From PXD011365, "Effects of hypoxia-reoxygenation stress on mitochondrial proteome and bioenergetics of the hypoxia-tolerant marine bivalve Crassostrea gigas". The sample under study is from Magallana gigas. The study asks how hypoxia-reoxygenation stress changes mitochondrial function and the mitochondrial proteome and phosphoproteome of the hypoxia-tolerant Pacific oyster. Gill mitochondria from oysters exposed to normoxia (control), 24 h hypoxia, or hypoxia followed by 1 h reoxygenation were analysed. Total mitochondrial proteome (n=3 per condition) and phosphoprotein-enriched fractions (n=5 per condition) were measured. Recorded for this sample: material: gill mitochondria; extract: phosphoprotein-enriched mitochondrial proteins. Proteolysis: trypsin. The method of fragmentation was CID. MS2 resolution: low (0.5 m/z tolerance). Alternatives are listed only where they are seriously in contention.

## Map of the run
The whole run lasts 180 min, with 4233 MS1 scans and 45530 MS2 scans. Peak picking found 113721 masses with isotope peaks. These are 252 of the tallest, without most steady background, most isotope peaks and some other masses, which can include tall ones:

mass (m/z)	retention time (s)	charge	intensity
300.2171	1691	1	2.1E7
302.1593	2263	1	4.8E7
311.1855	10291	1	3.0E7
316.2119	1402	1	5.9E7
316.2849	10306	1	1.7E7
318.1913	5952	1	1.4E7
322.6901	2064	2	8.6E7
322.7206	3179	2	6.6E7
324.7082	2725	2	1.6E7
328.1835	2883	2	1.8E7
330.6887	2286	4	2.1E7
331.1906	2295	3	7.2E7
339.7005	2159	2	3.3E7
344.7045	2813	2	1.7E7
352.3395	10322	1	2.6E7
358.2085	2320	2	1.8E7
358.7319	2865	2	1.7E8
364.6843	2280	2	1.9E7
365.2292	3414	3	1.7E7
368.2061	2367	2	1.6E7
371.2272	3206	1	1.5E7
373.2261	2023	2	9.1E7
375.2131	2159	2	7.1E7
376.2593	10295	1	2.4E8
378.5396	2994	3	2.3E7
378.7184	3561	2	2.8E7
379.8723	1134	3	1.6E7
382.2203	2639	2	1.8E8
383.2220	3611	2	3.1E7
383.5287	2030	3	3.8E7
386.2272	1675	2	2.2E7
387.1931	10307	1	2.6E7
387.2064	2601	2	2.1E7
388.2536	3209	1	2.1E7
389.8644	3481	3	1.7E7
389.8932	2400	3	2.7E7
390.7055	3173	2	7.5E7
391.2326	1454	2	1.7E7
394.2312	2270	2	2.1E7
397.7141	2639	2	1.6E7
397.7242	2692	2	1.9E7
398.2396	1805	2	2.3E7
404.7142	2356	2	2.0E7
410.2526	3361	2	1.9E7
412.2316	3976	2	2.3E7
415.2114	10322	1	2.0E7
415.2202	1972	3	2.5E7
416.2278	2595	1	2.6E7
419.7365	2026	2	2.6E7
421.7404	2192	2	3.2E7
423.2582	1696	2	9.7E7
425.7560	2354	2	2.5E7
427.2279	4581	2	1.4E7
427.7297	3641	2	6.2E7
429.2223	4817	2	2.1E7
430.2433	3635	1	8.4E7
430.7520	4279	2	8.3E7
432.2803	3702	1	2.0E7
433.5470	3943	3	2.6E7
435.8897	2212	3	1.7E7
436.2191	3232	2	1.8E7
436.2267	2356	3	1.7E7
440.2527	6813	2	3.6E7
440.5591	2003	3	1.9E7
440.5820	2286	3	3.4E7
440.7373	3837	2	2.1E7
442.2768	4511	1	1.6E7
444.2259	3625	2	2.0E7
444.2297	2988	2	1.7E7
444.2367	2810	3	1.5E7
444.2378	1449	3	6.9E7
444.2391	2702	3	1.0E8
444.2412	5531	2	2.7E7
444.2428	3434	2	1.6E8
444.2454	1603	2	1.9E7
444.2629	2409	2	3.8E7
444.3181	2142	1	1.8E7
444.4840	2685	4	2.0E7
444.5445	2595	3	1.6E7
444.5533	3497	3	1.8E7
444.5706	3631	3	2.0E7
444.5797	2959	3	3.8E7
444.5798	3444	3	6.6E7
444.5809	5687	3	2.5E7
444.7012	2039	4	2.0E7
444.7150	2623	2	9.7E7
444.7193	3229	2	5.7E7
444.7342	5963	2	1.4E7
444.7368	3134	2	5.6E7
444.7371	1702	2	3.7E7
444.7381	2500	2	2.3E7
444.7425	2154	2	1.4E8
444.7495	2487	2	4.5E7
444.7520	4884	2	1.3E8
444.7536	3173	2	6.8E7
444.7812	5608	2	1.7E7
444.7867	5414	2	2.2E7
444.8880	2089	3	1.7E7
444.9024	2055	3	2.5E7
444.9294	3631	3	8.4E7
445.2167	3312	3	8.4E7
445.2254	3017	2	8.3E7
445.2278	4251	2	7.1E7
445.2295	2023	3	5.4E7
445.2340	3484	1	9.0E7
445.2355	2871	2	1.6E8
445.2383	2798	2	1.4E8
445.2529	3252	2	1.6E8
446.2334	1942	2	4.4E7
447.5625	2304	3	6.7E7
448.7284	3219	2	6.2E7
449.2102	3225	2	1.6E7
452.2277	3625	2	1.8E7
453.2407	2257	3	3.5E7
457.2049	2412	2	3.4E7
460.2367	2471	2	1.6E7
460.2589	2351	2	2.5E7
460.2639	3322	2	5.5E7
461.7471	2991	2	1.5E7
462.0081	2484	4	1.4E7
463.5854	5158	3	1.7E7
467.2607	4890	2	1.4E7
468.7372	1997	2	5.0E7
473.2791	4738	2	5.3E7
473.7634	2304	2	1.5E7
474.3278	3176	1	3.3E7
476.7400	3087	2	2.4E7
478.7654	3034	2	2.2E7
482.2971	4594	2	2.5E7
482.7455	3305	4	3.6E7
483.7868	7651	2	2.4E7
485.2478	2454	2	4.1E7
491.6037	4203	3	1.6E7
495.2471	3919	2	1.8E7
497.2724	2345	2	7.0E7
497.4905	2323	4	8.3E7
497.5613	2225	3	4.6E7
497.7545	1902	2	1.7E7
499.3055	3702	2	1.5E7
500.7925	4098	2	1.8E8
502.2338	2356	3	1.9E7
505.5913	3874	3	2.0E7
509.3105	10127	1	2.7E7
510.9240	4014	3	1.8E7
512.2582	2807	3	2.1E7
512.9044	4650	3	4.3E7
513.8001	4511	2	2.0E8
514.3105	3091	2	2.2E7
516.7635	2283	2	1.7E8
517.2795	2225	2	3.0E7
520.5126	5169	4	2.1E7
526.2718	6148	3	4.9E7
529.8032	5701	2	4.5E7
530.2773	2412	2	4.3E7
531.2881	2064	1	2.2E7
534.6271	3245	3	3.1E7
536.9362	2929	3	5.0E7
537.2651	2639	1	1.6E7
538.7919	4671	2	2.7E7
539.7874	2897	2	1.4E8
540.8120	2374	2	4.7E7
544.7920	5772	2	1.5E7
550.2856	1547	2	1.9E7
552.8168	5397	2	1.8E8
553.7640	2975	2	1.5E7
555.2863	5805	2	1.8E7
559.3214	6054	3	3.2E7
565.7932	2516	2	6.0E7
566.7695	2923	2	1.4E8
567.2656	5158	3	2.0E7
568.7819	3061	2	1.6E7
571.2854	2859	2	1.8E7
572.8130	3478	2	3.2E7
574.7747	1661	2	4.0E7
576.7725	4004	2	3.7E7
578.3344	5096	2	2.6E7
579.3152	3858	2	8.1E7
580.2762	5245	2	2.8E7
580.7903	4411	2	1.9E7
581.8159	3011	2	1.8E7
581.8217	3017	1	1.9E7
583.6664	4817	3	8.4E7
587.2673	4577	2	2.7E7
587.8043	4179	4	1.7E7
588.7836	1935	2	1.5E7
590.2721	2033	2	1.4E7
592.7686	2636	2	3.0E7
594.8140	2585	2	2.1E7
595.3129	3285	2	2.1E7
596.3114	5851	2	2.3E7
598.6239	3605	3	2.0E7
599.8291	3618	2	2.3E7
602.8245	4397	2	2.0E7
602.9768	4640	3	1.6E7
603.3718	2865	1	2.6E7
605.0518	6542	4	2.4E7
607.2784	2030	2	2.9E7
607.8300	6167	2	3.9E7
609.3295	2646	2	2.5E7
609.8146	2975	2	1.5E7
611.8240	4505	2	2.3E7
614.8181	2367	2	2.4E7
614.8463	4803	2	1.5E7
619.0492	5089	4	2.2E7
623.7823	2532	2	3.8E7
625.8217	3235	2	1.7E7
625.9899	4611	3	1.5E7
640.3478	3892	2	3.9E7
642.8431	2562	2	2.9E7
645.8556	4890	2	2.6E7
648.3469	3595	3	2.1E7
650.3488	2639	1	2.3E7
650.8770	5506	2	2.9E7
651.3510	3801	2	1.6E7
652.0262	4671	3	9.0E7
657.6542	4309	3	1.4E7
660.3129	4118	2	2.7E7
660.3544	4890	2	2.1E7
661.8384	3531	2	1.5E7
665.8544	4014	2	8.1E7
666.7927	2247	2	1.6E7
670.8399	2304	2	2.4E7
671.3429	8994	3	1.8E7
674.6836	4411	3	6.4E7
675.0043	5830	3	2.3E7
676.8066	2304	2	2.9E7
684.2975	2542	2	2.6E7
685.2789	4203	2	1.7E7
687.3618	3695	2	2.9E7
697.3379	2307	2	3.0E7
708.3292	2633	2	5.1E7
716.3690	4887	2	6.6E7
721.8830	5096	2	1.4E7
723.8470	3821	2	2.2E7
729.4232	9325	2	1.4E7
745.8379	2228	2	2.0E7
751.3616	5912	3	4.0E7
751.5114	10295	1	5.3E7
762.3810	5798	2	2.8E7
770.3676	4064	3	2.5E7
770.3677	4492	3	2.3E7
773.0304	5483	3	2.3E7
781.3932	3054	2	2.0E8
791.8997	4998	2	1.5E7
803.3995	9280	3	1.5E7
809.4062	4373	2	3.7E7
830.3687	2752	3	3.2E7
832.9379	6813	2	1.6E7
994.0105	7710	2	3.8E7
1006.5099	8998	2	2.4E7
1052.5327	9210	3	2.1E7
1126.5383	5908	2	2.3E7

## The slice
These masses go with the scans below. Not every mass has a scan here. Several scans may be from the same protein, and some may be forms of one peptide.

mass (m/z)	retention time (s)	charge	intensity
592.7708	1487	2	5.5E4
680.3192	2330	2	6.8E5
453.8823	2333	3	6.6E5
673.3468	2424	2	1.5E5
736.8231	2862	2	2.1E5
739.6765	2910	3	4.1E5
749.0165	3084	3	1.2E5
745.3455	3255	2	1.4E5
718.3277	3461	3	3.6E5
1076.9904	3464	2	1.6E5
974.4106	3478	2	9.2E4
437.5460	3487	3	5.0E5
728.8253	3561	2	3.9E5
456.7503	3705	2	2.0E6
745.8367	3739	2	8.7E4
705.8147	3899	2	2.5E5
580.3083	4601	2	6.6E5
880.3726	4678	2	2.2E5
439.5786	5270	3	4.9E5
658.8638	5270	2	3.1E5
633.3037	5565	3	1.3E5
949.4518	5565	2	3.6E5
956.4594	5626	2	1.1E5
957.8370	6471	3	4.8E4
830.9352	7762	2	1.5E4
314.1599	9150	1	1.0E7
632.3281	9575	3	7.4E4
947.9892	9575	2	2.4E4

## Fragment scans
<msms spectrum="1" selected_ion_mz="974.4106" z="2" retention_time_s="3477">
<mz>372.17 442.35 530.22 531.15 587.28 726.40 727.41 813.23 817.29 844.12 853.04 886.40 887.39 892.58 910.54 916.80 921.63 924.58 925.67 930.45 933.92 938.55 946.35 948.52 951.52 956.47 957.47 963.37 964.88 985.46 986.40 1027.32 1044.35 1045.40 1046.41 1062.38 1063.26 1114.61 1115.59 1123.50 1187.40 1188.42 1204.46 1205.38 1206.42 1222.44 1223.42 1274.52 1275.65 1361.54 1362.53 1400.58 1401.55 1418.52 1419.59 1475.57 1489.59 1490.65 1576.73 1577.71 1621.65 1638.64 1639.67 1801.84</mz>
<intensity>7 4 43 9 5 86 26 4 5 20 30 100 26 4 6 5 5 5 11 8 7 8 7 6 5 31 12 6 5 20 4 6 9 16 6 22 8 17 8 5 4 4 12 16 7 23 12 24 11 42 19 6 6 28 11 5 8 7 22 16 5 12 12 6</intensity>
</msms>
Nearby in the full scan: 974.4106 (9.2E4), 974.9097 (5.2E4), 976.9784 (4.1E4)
Annotated peaks:
  530.22 y4
  726.40 y6 +PV
  886.40 y7 +C[+57.0215]
  985.46 y8 +V
  1114.61 y9 +E
  1274.52 y10 +C[+57.0215]
  1361.54 y11 +S
  1489.59 y12 +Q
  1576.73 y13 +S
  853.04 y14 2+ +Q
  372.17 b3 +NEQ
  587.28 b5 +SQ
  963.37 b8 +SC[+57.0215]E
  1062.38 b9 +V
  1222.44 b10 +C[+57.0215]
  1418.52 b12 +PV
  1475.57 b13 +G
  1638.64 b14 +Y
  1801.84 b15 +Y
  817.29 b7-NH3
  946.35 b8-NH3
  1044.35 b9-H2O
  1045.40 b9-NH3
  1204.46 b10-H2O
  1205.38 b10-NH3
  1400.58 b12-H2O
  1621.65 b14-NH3
  531.15 y4 isotope
  727.41 y6 isotope
  887.39 y7 isotope
  986.40 y8 isotope
  1046.41 b9-NH3 isotope
  1063.26 b9 isotope
  1115.59 y9 isotope
  1206.42 b10-NH3 isotope
  1223.42 b10 isotope
  1275.65 y10 isotope
  1362.53 y11 isotope
  1419.59 b12 isotope
  1490.65 y12 isotope
  1577.71 y13 isotope
  1639.67 b14 isotope
Candidates:
1. NEQSQSC[+57.0215]EVC[+57.0215]PVGYYK | 0.99
Protein: Fibropellin-1 (A0A8W8JHD7, Magallana gigas)

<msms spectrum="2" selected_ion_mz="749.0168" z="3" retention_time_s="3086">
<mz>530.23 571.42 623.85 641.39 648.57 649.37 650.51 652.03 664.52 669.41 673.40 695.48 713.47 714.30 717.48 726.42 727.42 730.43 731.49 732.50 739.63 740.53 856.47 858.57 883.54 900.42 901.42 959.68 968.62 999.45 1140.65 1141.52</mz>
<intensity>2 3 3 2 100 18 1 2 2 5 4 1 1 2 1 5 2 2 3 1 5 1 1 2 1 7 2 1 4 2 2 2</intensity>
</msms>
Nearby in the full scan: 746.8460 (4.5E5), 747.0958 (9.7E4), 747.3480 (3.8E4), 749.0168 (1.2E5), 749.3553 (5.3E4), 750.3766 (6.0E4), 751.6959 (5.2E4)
Annotated peaks:
  726.42 y6
  900.42 y7 +C[+71.0371]
  999.45 y8 +V
  623.85 b10 2+
  673.40 b11 2+ +V
  968.62 b16 2+
  727.42 y6 isotope
  901.42 y7 isotope
Candidates:
1. IRNEQSQTC[+57.0215]EVC[+71.0371]PVGYYK | 0.40
2. other | 0.60
Protein: a variant or close relative of Fibropellin-1 (A0A8W8JHD7, Magallana gigas), if the peptide is right

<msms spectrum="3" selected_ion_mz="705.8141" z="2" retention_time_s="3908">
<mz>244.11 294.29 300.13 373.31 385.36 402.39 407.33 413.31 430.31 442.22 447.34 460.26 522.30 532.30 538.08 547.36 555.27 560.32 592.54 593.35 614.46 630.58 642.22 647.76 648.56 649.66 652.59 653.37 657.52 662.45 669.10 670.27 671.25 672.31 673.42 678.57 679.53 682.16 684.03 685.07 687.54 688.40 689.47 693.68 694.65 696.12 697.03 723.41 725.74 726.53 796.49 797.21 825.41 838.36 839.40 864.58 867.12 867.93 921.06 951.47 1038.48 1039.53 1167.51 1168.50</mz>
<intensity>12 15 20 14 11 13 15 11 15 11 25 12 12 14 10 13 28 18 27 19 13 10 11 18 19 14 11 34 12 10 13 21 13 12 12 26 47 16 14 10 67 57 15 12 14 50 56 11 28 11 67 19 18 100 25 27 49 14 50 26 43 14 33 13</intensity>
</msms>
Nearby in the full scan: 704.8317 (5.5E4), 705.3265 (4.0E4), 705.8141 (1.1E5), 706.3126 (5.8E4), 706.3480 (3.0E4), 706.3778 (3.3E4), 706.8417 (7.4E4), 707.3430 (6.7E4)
Annotated peaks:
  547.36 y5
  838.36 y7 +C[+57.0215]M
  951.47 y8 +I
  1038.48 y9 +S
  1167.51 y10 +E
  244.11 b2 +NE
  460.26 b4 +ES
  442.22 b4-H2O
  555.27 b5-H2O
  697.03 precursor-H2O 2+
  839.40 y7 isotope
  1039.53 y9 isotope
  1168.50 y10 isotope
Candidates:
1. NEESIC[+57.0215]MDTIAK | 0.99
Protein: Uncharacterized protein (A0A8W8MCF6, Magallana gigas)

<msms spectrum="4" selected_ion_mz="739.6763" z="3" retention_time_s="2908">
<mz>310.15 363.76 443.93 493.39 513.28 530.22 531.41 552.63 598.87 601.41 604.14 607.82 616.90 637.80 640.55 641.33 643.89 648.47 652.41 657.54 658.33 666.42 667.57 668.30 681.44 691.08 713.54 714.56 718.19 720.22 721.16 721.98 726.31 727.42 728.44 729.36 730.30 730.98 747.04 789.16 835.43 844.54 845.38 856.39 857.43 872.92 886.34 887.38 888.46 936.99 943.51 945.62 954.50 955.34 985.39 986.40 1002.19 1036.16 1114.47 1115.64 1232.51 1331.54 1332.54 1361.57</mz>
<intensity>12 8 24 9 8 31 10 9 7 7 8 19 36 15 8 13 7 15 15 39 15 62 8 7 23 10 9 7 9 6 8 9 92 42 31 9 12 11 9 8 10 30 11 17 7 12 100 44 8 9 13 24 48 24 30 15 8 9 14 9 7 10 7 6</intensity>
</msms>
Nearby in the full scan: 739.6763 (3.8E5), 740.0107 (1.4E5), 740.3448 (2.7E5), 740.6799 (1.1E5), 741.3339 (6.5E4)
Compared with scan 1, this peptide measures about 269.20 Da heavier. Shared peaks include scan 1's y4, y6, y7, y8, y9 and y11. Shifted by that mass: scan 1's b3 to 641.33 (b5 here), b5 to 856.39 (b7 here), b8 to 1232.51 (b10 here), b9 to 1331.54 (b11 here).
Annotated peaks:
  310.15 y2 +YK
  530.22 y4 +GY
  726.31 y6 +PV
  363.76 y6 2+
  886.34 y7 +C[+57.0215]
  443.93 y7 2+
  985.39 y8 +V
  493.39 y8 2+
  1114.47 y9 +E
  637.80 y10 2+ +C[+57.0215]
  1361.57 y11 +S
  681.44 y11 2+
  513.28 b4
  641.33 b5 +Q
  856.39 b7 +SQ
  943.51 b8 +S
  552.63 b9 2+ +C[+57.0215]
  1232.51 b10 +E
  616.90 b10 2+
  1331.54 b11 +V
  666.42 b11 2+
  844.54 b14 2+ +C[+57.0215]PV
  872.92 b15 2+ +G
  954.50 b16 2+ +Y
  1036.16 b17 2+ +Y
  607.82 b10-H2O 2+
  657.54 b11-H2O 2+
  835.43 b14-H2O 2+
  945.62 b16-H2O 2+
  531.41 y4 isotope
  727.42 y6 isotope
  857.43 b7 isotope
  887.38 y7 isotope
  986.40 y8 isotope
  1115.64 y9 isotope
  1332.54 b11 isotope
Candidates:
1. IRNEQSQSC[+57.0215]EVC[+57.0215]PVGYYK | 0.99
Protein: Fibropellin-1 (A0A8W8JHD7, Magallana gigas)

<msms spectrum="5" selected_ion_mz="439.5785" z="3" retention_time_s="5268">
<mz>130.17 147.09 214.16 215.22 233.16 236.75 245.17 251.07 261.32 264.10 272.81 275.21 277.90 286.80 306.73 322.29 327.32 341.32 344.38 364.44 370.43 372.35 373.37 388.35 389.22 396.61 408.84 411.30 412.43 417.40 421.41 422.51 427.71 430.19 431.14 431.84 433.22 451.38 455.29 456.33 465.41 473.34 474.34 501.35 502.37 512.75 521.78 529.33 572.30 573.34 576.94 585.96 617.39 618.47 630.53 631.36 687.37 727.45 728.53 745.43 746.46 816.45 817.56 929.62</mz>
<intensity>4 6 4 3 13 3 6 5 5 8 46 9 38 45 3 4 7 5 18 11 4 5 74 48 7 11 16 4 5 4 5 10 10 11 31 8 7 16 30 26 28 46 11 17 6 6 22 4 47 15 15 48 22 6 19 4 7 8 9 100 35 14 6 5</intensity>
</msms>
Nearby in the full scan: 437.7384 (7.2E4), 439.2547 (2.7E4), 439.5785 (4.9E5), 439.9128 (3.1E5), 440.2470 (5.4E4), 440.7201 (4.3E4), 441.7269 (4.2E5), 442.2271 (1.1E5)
Annotated peaks:
  147.09 y1 +K
  275.21 y2 +Q
  388.35 y3 +I
  501.35 y4 +L
  630.53 y5 +E
  745.43 y6 +D
  373.37 y6 2+
  372.35 b3 +KGW
  572.30 b5 +TV
  286.80 b5 2+
  687.37 b6 +D
  344.38 b6 2+
  816.45 b7 +E
  408.84 b7 2+
  929.62 b8 +L
  465.41 b8 2+
  521.78 b9 2+ +I
  585.96 b10 2+ +Q
  130.17 y1-NH3
  727.45 y6-H2O
  364.44 y6-H2O 2+
  455.29 b4-H2O
  277.90 b5-H2O 2+
  576.94 b10-H2O 2+
  473.34 b4 or y8 2+
  389.22 y3 isotope
  502.37 y4 isotope
  573.34 b5 isotope
  631.36 y5 isotope
  746.46 y6 isotope
  817.56 b7 isotope
Candidates:
1. KGWTVDELIQK | 0.99
Protein: Uncharacterized protein (A0A8W8ISU9, Magallana gigas)

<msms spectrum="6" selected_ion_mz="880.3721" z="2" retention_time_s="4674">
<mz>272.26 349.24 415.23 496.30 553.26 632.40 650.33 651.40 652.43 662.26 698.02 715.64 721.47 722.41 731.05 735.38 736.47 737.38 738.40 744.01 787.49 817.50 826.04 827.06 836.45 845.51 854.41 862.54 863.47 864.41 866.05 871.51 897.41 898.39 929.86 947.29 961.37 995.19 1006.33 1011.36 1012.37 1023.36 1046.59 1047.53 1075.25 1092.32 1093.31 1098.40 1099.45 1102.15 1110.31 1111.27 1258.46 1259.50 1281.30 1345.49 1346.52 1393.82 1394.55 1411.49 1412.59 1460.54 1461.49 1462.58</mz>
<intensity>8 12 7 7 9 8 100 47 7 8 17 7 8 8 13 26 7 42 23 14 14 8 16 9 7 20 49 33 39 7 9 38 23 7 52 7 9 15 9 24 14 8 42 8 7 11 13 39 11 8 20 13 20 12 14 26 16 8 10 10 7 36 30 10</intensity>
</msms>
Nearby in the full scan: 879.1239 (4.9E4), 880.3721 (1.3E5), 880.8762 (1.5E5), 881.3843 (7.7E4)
Annotated peaks:
  349.24 y3 +TTK
  496.30 y4 +F
  553.26 y5 +G
  650.33 y6 +P
  737.38 y7 +S
  897.41 y8 +C[+57.0215]
  1011.36 y9 +N
  1098.40 y10 +S
  1258.46 y11 +C[+57.0215]
  1345.49 y12 +S
  1460.54 y13 +D
  787.49 y14 2+ +L
  415.23 b3 +WLD
  662.26 b5 +SC[+57.0215]
  863.47 b7 +SN
  1023.36 b8 +C[+57.0215]
  1110.31 b9 +S
  1411.49 b12 +PGF
  632.40 y6-H2O
  1006.33 b8-NH3
  1092.32 b9-H2O
  1093.31 b9-NH3
  1394.55 b12-NH3
  272.26 a2
  871.51 precursor-H2O 2+
  651.40 y6 isotope
  738.40 y7 isotope
  864.41 b7 isotope
  898.39 y8 isotope
  1012.37 y9 isotope
  1099.45 y10 isotope
  1111.27 b9 isotope
  1259.50 y11 isotope
  1346.52 y12 isotope
  1412.59 b12 isotope
  1461.49 y13 isotope
Candidates:
1. WLDSC[+57.0215]SNC[+57.0215]SPGFTTK | 0.99
Protein: Fibropellin-1 (A0A8W8JHD7, Magallana gigas)

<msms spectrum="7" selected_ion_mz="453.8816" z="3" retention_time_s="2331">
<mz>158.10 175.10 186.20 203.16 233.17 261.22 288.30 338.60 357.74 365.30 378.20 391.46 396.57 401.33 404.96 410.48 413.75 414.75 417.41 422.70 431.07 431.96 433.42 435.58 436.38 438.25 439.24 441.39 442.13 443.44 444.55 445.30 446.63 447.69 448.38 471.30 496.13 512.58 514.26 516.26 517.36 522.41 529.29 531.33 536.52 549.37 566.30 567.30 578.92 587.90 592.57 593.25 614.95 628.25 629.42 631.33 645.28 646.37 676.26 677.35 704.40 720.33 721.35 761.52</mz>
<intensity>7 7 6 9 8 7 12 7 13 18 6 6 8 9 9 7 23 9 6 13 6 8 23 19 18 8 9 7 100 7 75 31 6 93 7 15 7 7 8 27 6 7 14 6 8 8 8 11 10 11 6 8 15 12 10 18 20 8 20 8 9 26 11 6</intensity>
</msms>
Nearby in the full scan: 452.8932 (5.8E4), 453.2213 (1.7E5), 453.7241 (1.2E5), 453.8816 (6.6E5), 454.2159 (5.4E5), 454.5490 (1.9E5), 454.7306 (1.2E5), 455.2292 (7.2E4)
Annotated peaks:
  175.10 y1 +R
  288.30 y2 +L
  401.33 y3 +I
  516.26 y4 +D
  631.33 y5 +D
  514.26 b5
  628.25 b6 +N
  365.30 b7 2+ +T
  422.70 b8 2+ +D
  593.25 b11 2+ +DIL
  158.10 y1-NH3
  439.24 b4-H2O
  471.30 b9-H2O 2+
  447.69 precursor-H2O 3+
  517.36 y4 isotope
Candidates:
1. HMTSGNTDDILR | 0.99
Protein: Uncharacterized protein (A0A8W8ISU9, Magallana gigas)

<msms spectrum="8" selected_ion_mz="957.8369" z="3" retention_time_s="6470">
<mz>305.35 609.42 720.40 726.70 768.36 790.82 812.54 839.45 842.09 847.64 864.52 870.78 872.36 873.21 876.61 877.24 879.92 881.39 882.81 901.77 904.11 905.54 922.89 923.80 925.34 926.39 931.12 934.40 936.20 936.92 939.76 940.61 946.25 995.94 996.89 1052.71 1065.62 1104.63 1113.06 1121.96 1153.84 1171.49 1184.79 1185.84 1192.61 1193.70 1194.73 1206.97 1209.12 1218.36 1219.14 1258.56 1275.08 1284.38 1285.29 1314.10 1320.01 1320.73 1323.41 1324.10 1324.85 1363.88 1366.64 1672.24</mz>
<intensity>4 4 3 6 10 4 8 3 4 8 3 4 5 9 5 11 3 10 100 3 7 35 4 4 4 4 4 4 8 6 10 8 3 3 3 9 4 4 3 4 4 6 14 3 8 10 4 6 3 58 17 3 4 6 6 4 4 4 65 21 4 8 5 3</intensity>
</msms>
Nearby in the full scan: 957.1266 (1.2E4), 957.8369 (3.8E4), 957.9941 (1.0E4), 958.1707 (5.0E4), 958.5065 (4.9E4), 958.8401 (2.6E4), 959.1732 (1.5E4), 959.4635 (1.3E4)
Annotated peaks:
  305.35 y3 +ASK
  768.36 y7
  881.39 y8 +I
  1065.62 y10 +IA
  1366.64 y13 +GDE
  1113.06 y20 2+
  1218.36 y22 2+ +PI
  1323.41 y24 2+ +PI
  882.81 y24 3+
  839.45 b15 2+
  904.11 b16 2+ +E
  995.94 b18 2+ +IA
  1052.71 b19 2+ +I
  1284.38 b23 2+
  864.52 y8-NH3
  934.40 y9-H2O
Candidates:
1. IIPIPINEEQKTEGDEIAINSYVASK | 0.90
Protein: Putative 39S ribosomal protein L24, mitochondrial (CGI_10005055, K1PPY9, Magallana gigas)

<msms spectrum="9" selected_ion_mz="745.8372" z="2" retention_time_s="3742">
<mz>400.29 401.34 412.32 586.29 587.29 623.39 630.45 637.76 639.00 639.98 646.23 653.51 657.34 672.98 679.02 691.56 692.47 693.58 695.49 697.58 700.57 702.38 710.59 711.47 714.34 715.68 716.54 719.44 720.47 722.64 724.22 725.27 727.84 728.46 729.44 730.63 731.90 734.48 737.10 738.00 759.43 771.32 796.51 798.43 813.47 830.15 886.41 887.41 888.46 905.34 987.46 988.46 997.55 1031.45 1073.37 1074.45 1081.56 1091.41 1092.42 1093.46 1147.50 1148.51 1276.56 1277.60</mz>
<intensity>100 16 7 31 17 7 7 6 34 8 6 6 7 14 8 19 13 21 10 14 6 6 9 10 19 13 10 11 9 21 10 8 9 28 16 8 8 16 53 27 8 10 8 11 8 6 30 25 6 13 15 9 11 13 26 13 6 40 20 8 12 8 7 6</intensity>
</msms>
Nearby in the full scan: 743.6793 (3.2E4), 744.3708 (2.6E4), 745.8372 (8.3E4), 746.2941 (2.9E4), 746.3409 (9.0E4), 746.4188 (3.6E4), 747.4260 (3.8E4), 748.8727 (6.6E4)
Annotated peaks:
  400.29 y3 +PQR
  586.29 y4 +W
  657.34 y5 +A
  714.34 y6 +G
  771.32 y7 +G
  886.41 y8 +N[+0.9840]
  987.46 y9 +T
  1147.50 y10 +C[+57.0215]
  1276.56 y11 +E
  639.00 y11 2+
  695.49 y12 2+ +L
  905.34 b9
  1091.41 b10 +W
  702.38 b6-H2O
  1073.37 b10-H2O
  737.10 precursor-H2O 2+
  401.34 y3 isotope
  988.46 y9 isotope
  1092.42 b10 isotope
  1148.51 y10 isotope
  1277.60 y11 isotope
Candidates:
1. TLEC[+57.0215]TN[+0.9840]GGAWPQR | 0.99
Protein: Fibropellin-1 (A0A8W8JHD7, Magallana gigas)

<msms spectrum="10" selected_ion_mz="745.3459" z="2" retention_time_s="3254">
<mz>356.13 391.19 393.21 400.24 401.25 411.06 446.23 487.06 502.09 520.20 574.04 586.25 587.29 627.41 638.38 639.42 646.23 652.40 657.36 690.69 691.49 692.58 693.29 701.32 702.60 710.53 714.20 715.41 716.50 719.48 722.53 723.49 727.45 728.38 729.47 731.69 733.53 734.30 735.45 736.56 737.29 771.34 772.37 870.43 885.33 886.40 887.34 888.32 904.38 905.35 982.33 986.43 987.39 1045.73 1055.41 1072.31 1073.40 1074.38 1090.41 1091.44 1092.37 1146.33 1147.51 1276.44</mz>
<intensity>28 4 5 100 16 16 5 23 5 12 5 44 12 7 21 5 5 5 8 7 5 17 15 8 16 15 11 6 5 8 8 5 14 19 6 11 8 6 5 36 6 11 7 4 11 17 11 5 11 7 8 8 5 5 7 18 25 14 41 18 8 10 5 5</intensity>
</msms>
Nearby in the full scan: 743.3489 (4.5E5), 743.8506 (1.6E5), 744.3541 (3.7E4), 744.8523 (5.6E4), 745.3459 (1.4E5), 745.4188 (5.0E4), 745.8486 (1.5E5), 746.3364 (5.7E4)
Against scan 9, this peptide measures about 0.98 Da lighter. Shared peaks include that scan's y3, y4, y5, y6 and y7.
Annotated peaks:
  400.24 y3 +PQR
  586.25 y4 +W
  657.36 y5 +A
  714.20 y6 +G
  771.34 y7 +G
  885.33 y8 +N
  986.43 y9 +T
  1146.33 y10 +C[+57.0215]
  638.38 y11 2+ +E
  904.38 b9
  1090.41 b10 +W
  701.32 b6-H2O
  886.40 b9-H2O
  1072.31 b10-H2O
  1073.40 b10-NH3
  736.56 precursor-H2O 2+
  401.25 y3 isotope
  772.37 y7 isotope
  905.35 b9 isotope
  987.39 y9 isotope
  1074.38 b10-NH3 isotope
  1091.44 b10 isotope
  1147.51 y10 isotope
Candidates:
1. TLEC[+57.0215]TNGGAWPQR | 0.99
Protein: Fibropellin-1 (A0A8W8JHD7, Magallana gigas)

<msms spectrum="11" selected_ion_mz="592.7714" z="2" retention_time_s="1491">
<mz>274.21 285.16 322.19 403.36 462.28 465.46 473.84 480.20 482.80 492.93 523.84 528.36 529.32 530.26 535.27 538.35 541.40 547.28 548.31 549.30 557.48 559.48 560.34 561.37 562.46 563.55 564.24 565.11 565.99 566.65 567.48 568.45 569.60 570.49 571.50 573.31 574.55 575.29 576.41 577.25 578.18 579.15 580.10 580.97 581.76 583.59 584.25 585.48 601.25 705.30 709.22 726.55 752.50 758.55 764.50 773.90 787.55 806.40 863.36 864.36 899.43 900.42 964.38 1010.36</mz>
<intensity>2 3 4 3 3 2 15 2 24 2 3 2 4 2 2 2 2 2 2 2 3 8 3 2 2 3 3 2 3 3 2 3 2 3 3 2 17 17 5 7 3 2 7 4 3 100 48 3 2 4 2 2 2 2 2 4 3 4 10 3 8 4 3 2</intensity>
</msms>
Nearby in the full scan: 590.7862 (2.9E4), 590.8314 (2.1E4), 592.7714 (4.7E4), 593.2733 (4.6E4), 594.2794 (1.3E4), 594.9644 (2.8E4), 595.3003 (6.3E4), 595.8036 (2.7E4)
Annotated peaks:
  274.21 y2 +VR
  403.36 y3 +E
  577.25 y4 +C[+71.0371]
  705.30 y5 +Q
  806.40 y6 +T
  863.36 y7 +G
  964.38 y8 +T
  482.80 y8 2+
  564.24 y9 2+ +Y
  322.19 b3 +GYT
  480.20 b5 +GT
  1010.36 b9
  473.84 y8-H2O 2+
  583.59 precursor-H2O 2+
  578.18 y4 isotope
  864.36 y7 isotope
Candidates:
1. GYTGTQC[+71.0371]EVR | 0.75
2. other | 0.25
Protein: Fibropellin-1 (A0A8W8JHD7, Magallana gigas), if the peptide is right

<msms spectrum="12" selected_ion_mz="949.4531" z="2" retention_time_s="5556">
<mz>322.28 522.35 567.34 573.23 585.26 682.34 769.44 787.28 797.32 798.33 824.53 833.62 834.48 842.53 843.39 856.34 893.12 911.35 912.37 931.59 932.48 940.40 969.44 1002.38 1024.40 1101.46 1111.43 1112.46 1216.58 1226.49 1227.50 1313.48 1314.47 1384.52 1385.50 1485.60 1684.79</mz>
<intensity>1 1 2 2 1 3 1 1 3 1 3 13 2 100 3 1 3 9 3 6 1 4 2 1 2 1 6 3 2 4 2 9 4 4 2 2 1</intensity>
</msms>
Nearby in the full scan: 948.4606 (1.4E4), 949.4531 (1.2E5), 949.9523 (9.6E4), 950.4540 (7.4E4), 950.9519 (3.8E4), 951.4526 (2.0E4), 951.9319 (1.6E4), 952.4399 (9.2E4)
Annotated peaks:
  522.35 y4
  682.34 y5 +C[+57.0215]
  797.32 y6 +D
  911.35 y7 +N
  1024.40 y8 +I
  1111.43 y9 +S
  1226.49 y10 +D
  1313.48 y11 +S
  1384.52 y12 +A
  1485.60 y13 +T
  842.53 y15 2+ +PT
  893.12 y16 2+ +T
  585.26 b6
  787.28 b8 +SD
  1101.46 b11 +SIN
  1216.58 b12 +D
  833.62 y15-H2O 2+
  856.34 b9-H2O
  969.44 b10-H2O
  940.40 precursor-H2O 2+
  798.33 y6 isotope
  912.37 y7 isotope
  1112.46 y9 isotope
  1227.50 y10 isotope
  1314.47 y11 isotope
  1385.50 y12 isotope
Candidates:
1. LTPTTASDSINDC[+57.0215]SIFR | 0.99
Protein: Fibropellin-1 (A0A8W8JHD7, Magallana gigas)

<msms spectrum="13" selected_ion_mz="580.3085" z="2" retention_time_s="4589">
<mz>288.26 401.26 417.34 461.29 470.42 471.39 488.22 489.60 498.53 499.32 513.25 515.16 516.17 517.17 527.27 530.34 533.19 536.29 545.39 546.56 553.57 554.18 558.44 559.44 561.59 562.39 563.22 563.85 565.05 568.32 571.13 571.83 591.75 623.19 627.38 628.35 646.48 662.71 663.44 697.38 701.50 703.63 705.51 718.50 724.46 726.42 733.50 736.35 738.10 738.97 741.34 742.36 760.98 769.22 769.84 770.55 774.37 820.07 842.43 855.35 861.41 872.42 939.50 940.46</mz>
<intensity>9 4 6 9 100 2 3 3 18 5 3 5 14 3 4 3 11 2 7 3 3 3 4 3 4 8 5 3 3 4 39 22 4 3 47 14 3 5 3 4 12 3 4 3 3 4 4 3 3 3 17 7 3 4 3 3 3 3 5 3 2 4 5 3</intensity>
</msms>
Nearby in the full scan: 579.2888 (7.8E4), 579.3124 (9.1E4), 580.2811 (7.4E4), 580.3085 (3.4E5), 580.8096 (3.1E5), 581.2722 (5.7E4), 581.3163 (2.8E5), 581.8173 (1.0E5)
Annotated peaks:
  288.26 y2 +LR
  417.34 y3 +E
  530.34 y4 +L
  627.38 y5 +P
  741.34 y6 +N
  842.43 y7 +T
  939.50 y8 +P
  470.42 y8 2+
  533.19 b5
  872.42 b8 +PLE
  513.25 y4-NH3
  461.29 y8-H2O 2+
  515.16 b5-H2O
  516.17 b5-NH3
  726.42 b7-NH3
  855.35 b8-NH3
  571.13 precursor-H2O 2+
  517.17 b5-NH3 isotope
  628.35 y5 isotope
  742.36 y6 isotope
  940.46 y8 isotope
Candidates:
1. YGPTNPLELR | 0.99
Protein: Putative 39S ribosomal protein L24, mitochondrial (CGI_10005055, K1PPY9, Magallana gigas)

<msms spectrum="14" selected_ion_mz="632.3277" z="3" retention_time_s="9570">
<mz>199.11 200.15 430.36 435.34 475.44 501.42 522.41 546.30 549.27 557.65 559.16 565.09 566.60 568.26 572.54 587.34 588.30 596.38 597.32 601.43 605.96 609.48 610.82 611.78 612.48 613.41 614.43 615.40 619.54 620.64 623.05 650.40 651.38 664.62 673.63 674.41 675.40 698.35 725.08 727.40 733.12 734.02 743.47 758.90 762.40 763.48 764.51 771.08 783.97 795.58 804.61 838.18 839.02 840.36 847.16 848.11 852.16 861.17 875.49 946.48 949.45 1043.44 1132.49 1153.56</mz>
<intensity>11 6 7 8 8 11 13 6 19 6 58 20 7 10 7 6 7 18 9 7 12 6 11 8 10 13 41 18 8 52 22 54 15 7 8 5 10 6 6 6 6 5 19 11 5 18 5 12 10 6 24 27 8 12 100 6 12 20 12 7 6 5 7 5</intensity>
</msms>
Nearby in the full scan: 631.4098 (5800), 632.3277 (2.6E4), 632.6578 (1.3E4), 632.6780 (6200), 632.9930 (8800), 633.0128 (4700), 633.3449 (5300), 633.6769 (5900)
Annotated peaks:
  435.34 y3 +FLR
  549.27 y4 +N
  650.40 y5 +T
  763.48 y6 +L
  949.45 y7 +W
  475.44 y7 2+
  610.82 y10 2+ +AEA
  725.08 y12 2+ +VE
  847.16 y14 2+ +PF
  546.30 b5
  875.49 b8 +EAE
  946.48 b9 +A
  1132.49 b10 +W
  804.61 b14 2+
  861.17 b15 2+ +L
  838.18 y14-H2O 2+
  614.43 b11-H2O 2+
  795.58 b14-H2O 2+
  852.16 b15-H2O 2+
  675.40 b6 or y11 2+
  651.38 y5 isotope
  764.51 y6 isotope
Candidates:
1. TTPFVEAEAWLTNFLR | 0.99
Protein: Uncharacterized protein (A0A8W8ISU9, Magallana gigas)

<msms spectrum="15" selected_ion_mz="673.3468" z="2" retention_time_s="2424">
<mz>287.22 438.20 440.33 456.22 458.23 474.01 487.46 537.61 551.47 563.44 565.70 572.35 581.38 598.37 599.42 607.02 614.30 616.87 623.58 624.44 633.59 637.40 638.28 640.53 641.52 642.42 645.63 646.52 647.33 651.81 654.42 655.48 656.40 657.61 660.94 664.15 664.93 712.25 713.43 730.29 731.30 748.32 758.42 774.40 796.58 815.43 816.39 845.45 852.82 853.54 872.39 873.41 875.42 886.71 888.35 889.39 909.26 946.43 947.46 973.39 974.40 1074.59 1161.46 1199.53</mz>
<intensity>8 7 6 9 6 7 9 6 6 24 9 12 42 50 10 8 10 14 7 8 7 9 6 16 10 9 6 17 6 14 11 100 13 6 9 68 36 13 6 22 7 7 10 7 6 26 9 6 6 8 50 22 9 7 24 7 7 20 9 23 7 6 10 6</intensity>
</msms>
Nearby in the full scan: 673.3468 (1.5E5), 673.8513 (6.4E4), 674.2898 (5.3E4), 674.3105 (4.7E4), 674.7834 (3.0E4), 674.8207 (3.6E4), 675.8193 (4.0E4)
Annotated peaks:
  598.37 y5
  758.42 y6 +C[+57.0215]
  815.43 y7 +G
  872.39 y8 +G
  973.39 y9 +T
  487.46 y9 2+
  1074.59 y10 +T
  1161.46 y11 +S
  581.38 y11 2+
  616.87 y12 2+ +A
  748.32 b8
  845.45 b9 +P
  456.22 b5-H2O
  730.29 b8-H2O
  664.15 precursor-H2O 2+
  599.42 y5 isotope
  816.39 y7 isotope
  873.41 y8 isotope
  974.40 y9 isotope
Candidates:
1. IASTTGGC[+57.0215]PNLVR | 0.99
Protein: a variant or close relative of Fibropellin-1 (A0A8W8JHD7, Magallana gigas)

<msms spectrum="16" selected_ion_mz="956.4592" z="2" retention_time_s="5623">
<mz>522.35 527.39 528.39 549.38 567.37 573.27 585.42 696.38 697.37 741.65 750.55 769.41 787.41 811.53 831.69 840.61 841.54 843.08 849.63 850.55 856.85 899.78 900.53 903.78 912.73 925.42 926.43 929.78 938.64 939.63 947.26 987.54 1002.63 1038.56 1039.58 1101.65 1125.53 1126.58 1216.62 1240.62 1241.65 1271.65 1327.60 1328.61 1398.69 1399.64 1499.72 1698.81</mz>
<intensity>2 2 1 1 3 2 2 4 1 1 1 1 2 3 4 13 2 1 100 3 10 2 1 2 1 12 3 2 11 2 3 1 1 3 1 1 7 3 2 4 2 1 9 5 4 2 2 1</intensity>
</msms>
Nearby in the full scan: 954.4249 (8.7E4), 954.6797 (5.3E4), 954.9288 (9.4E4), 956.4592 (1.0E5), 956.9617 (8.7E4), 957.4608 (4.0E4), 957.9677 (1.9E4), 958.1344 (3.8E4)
Relative to scan 12, this peptide measures about 14.01 Da heavier. Recurring here: that scan's b8, b12 and y4. Shifted by that mass: scan 12's y5 to 696.38, y6 to 811.53, y7 to 925.42, y8 to 1038.56, y9 to 1125.53.
Annotated peaks:
  522.35 y4
  696.38 y5 +C[+71.0371]
  811.53 y6 +D
  925.42 y7 +N
  1038.56 y8 +I
  1125.53 y9 +S
  1240.62 y10 +D
  1327.60 y11 +S
  1398.69 y12 +A
  1499.72 y13 +T
  849.63 y15 2+ +PT
  787.41 b8
  987.54 b10 +SI
  1216.62 b12 +ND
  840.61 y15-H2O 2+
  567.37 b6-H2O
  769.41 b8-H2O
  697.37 y5 isotope
  926.43 y7 isotope
  1039.58 y8 isotope
  1126.58 y9 isotope
  1241.65 y10 isotope
  1328.61 y11 isotope
  1399.64 y12 isotope
Candidates:
1. LTPTTASDSINDC[+71.0371]SIFR | 0.90
Protein: Fibropellin-1 (A0A8W8JHD7, Magallana gigas)

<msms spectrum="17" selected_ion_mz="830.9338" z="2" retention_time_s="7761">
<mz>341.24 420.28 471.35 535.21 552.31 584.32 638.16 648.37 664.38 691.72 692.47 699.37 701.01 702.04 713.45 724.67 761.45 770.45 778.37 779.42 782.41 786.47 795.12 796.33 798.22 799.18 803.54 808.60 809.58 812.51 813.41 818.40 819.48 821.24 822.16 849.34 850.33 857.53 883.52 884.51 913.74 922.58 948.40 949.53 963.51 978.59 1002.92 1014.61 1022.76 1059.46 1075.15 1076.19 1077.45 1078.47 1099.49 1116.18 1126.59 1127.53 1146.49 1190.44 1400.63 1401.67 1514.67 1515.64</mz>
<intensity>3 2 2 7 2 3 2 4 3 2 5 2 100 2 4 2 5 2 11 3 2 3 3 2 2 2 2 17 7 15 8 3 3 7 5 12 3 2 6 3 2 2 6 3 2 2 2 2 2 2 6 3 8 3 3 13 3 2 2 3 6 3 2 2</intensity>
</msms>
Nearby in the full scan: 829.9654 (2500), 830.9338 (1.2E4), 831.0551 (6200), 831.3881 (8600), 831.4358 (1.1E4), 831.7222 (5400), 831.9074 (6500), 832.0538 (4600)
Annotated peaks:
  420.28 y3 +C[+57.0215]LK
  535.21 y4 +D
  664.38 y5 +E
  778.37 y6 +N
  849.34 y7 +A
  948.40 y8 +V
  1077.45 y9 +E
  1190.44 y10 +L
  1400.63 y12 +PL
  701.01 y12 2+
  471.35 b4
  584.32 b5 +L
  713.45 b6 +E
  812.51 b7 +V
  883.52 b8 +A
  1126.59 b10 +NE
  1401.67 b12 +DC[+57.0215]
  1059.46 y9-H2O
  779.42 y6 isotope
  813.41 b7 isotope
  850.33 y7 isotope
  884.51 b8 isotope
  949.53 y8 isotope
  1078.47 y9 isotope
  1127.53 b10 isotope
Candidates:
1. FIPLLEVANEDC[+57.0215]LK | 0.99
Protein: Rab20-like protein (Q9GSZ2, Magallana gigas)

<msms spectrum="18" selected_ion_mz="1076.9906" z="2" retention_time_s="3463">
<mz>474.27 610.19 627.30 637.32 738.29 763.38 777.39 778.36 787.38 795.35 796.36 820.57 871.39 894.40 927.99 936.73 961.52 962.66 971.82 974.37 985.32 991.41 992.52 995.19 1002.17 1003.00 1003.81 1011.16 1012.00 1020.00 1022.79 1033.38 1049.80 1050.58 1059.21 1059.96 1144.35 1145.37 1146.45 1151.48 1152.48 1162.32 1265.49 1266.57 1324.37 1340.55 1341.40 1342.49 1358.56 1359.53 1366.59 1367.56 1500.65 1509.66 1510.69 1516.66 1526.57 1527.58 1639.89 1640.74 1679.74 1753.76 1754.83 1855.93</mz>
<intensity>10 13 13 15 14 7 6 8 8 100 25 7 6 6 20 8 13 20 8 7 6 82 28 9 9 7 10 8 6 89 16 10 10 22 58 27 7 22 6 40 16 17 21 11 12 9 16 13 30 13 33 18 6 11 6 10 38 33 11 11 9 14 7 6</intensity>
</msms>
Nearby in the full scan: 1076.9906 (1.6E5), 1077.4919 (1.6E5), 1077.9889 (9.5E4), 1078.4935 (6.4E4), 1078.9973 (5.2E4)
Annotated peaks:
  474.27 y4
  637.32 y5 +Y
  738.29 y6 +T
  795.35 y7 +G
  894.40 y8 +V
  991.41 y9 +P
  1151.48 y10 +C[+57.0215]
  1265.49 y11 +N
  1366.59 y12 +T
  1526.57 y13 +C[+57.0215]
  1639.89 y14 +L
  820.57 y14 2+
  1753.76 y15 +N
  927.99 y16 2+ +T
  1020.00 y18 2+ +PS
  627.30 b6
  787.38 b7 +C[+57.0215]
  1162.32 b10 +TNC[+57.0215]
  1358.56 b12 +PV
  1516.66 b14 +GT
  1679.74 b15 +Y
  777.39 y7-H2O
  778.36 y7-NH3
  1509.66 y13-NH3
  610.19 b6-NH3
  871.39 b8-NH3
  985.32 b9-NH3
  1144.35 b10-H2O
  1145.37 b10-NH3
  1340.55 b12-H2O
  1341.40 b12-NH3
  796.36 y7 isotope
  992.52 y9 isotope
  1146.45 b10-NH3 isotope
  1152.48 y10 isotope
  1266.57 y11 isotope
  1342.49 b12-NH3 isotope
  1359.53 b12 isotope
  1367.56 y12 isotope
  1510.69 y13-NH3 isotope
  1527.58 y13 isotope
  1640.74 y14 isotope
  1754.83 y15 isotope
Candidates:
1. NPSTNLC[+57.0215]TNC[+57.0215]PVGTYNNVK | 0.99
Protein: Fibropellin-1 (A0A8W8JHD7, Magallana gigas)

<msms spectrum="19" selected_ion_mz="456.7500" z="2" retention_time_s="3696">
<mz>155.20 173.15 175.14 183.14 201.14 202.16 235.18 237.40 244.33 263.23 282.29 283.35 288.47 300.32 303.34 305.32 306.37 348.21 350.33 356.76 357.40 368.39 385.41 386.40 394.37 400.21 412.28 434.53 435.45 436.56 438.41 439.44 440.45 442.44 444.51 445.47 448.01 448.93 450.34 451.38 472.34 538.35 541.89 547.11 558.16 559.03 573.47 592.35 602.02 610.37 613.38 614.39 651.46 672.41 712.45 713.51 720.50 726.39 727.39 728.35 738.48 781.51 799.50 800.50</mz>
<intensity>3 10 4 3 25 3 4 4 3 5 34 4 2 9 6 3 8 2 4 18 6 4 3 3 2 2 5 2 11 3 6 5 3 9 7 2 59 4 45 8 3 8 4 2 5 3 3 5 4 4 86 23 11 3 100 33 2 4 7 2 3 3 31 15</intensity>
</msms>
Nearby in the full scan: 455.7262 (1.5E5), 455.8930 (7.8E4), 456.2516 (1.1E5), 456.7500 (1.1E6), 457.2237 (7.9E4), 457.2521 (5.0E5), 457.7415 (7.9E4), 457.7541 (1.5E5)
Annotated peaks:
  175.14 y1 +R
  303.34 y2 +Q
  450.34 y3 +F
  613.38 y4 +Y
  712.45 y5 +V
  356.76 y5 2+
  799.50 y6 +S
  201.14 b2 +IS
  300.32 b3 +V
  610.37 b5 +YF
  738.48 b6 +Q
  781.51 y6-H2O
  183.14 b2-H2O
  282.29 b3-H2O
  592.35 b5-H2O
  720.50 b6-H2O
  173.15 a2
  448.01 precursor-H2O 2+
  451.38 y3 isotope
  614.39 y4 isotope
  713.51 y5 isotope
  800.50 y6 isotope
Candidates:
1. ISVYFQR | 0.99
Protein: Uncharacterized protein (A0A8W8ISU9, Magallana gigas)

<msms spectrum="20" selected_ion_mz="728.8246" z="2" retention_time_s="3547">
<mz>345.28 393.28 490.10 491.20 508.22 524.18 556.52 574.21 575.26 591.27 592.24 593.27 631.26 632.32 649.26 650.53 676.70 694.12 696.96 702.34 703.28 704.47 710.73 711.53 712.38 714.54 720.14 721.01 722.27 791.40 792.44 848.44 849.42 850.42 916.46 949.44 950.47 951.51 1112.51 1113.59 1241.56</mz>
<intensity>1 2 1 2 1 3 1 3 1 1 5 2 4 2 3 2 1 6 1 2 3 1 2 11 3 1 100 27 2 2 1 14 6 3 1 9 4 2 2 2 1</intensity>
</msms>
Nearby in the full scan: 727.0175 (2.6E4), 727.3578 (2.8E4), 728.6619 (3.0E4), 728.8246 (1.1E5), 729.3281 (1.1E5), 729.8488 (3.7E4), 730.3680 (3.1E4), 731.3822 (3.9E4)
Annotated peaks:
  524.18 y4
  791.40 y7 +APV
  848.44 y8 +G
  949.44 y9 +T
  1112.51 y10 +Y
  703.28 y6-NH3
  592.24 b5-NH3
  649.26 b6-NH3
  720.14 precursor-H2O 2+
  593.27 b5-NH3 isotope
  704.47 y6-NH3 isotope
  792.44 y7 isotope
  849.42 y8 isotope
  950.47 y9 isotope
Candidates:
1. QSEYTGAPVMMDK | 0.99
Protein: Fibropellin-1 (A0A8W8JHD7, Magallana gigas)

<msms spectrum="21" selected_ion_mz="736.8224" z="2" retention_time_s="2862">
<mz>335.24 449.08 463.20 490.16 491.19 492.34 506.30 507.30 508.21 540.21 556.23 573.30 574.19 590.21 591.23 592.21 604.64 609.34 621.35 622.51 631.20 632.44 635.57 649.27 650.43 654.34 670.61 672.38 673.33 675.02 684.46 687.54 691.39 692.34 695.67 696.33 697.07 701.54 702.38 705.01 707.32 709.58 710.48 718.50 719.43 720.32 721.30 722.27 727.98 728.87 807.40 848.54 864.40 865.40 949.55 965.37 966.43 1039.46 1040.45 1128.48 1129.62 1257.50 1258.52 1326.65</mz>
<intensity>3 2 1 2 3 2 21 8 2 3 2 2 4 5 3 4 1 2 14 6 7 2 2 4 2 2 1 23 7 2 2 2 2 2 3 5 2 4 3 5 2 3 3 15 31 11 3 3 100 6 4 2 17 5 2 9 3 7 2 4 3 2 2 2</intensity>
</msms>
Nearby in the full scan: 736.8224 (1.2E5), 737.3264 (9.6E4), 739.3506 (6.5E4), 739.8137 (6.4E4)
Compared with scan 20, this peptide measures about 16.00 Da heavier. Moved by the same mass: scan 20's y4 to 540.21, y7 to 807.40, y8 to 864.40, y9 to 965.37, y10 to 1128.48.
Annotated peaks:
  540.21 y4
  807.40 y7 +APV
  864.40 y8 +G
  965.37 y9 +T
  1128.48 y10 +Y
  621.35 y5-H2O
  718.50 y6-H2O
  491.19 b4-NH3
  592.21 b5-NH3
  649.27 b6-NH3
  719.43 b7-H2O or y6-NH3
  727.98 precursor-H2O 2+
  622.51 y5-H2O isotope
  650.43 b6-NH3 isotope
  865.40 y8 isotope
  966.43 y9 isotope
  1129.62 y10 isotope
Candidates:
1. QSEYTGAPVM[+15.9949]MDK | 0.60
2. QSEYTGAPVMM[+15.9949]DK | 0.40
Too few site-determining ions to place the modification firmly.
Protein: Fibropellin-1 (A0A8W8JHD7, Magallana gigas)

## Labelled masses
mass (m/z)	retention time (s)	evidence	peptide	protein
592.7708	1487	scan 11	GYTGTQC[+71.0371]EVR (uncertain)	Fibropellin-1 (A0A8W8JHD7), if the peptide is right
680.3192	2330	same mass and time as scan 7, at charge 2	HMTSGNTDDILR	Uncharacterized protein (A0A8W8ISU9)
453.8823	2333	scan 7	HMTSGNTDDILR	Uncharacterized protein (A0A8W8ISU9)
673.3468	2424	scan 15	IASTTGGC[+57.0215]PNLVR	a variant or close relative of Fibropellin-1 (A0A8W8JHD7)
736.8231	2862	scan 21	QSEYTGAPVM[+15.9949]MDK (site uncertain)	Fibropellin-1 (A0A8W8JHD7)
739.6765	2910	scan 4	IRNEQSQSC[+57.0215]EVC[+57.0215]PVGYYK	Fibropellin-1 (A0A8W8JHD7)
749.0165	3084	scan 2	IRNEQSQTC[+57.0215]EVC[+71.0371]PVGYYK (only a guess)	a variant or close relative of Fibropellin-1 (A0A8W8JHD7), if the peptide is right
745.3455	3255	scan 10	TLEC[+57.0215]TNGGAWPQR	Fibropellin-1 (A0A8W8JHD7)
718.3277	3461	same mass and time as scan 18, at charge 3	NPSTNLC[+57.0215]TNC[+57.0215]PVGTYNNVK	Fibropellin-1 (A0A8W8JHD7)
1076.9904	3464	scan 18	NPSTNLC[+57.0215]TNC[+57.0215]PVGTYNNVK	Fibropellin-1 (A0A8W8JHD7)
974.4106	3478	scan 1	NEQSQSC[+57.0215]EVC[+57.0215]PVGYYK	Fibropellin-1 (A0A8W8JHD7)
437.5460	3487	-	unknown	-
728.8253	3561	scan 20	QSEYTGAPVMMDK	Fibropellin-1 (A0A8W8JHD7)
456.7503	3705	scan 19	ISVYFQR	Uncharacterized protein (A0A8W8ISU9)
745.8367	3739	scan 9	TLEC[+57.0215]TN[+0.9840]GGAWPQR	Fibropellin-1 (A0A8W8JHD7)
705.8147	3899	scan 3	NEESIC[+57.0215]MDTIAK	Uncharacterized protein (A0A8W8MCF6)
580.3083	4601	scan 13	YGPTNPLELR	Putative 39S ribosomal protein L24, mitochondrial (K1PPY9)
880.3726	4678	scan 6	WLDSC[+57.0215]SNC[+57.0215]SPGFTTK	Fibropellin-1 (A0A8W8JHD7)
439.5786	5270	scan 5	KGWTVDELIQK	Uncharacterized protein (A0A8W8ISU9)
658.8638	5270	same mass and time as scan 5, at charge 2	KGWTVDELIQK	Uncharacterized protein (A0A8W8ISU9)
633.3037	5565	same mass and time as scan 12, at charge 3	LTPTTASDSINDC[+57.0215]SIFR	Fibropellin-1 (A0A8W8JHD7)
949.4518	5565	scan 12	LTPTTASDSINDC[+57.0215]SIFR	Fibropellin-1 (A0A8W8JHD7)
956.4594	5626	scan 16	LTPTTASDSINDC[+71.0371]SIFR	Fibropellin-1 (A0A8W8JHD7)
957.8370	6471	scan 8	IIPIPINEEQKTEGDEIAINSYVASK	Putative 39S ribosomal protein L24, mitochondrial (K1PPY9)
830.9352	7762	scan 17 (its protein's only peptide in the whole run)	FIPLLEVANEDC[+57.0215]LK	Rab20-like protein (Q9GSZ2) (rests on one peptide)
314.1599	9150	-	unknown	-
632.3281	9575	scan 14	TTPFVEAEAWLTNFLR	Uncharacterized protein (A0A8W8ISU9)
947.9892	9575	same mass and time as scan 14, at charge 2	TTPFVEAEAWLTNFLR	Uncharacterized protein (A0A8W8ISU9)

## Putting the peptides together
- Scans 1, 4, 6, 9, 10, 12, 15, 16, 18, 20 and 21: 8 peptides of Fibropellin-1 (A0A8W8JHD7, Magallana gigas) or of its close relatives. Scans 2 and 11 may belong here too.
- Scans 5, 7, 14 and 19: 4 peptides of Uncharacterized protein (A0A8W8ISU9, Magallana gigas). These scans cover residues 226-236, 259-265, 270-285 and 319-330 of its 453 residues.
- Scans 8 and 13: 2 peptides of Putative 39S ribosomal protein L24, mitochondrial (CGI_10005055, K1PPY9, Magallana gigas). These scans cover residues 49-58 and 177-202 of its 245 residues.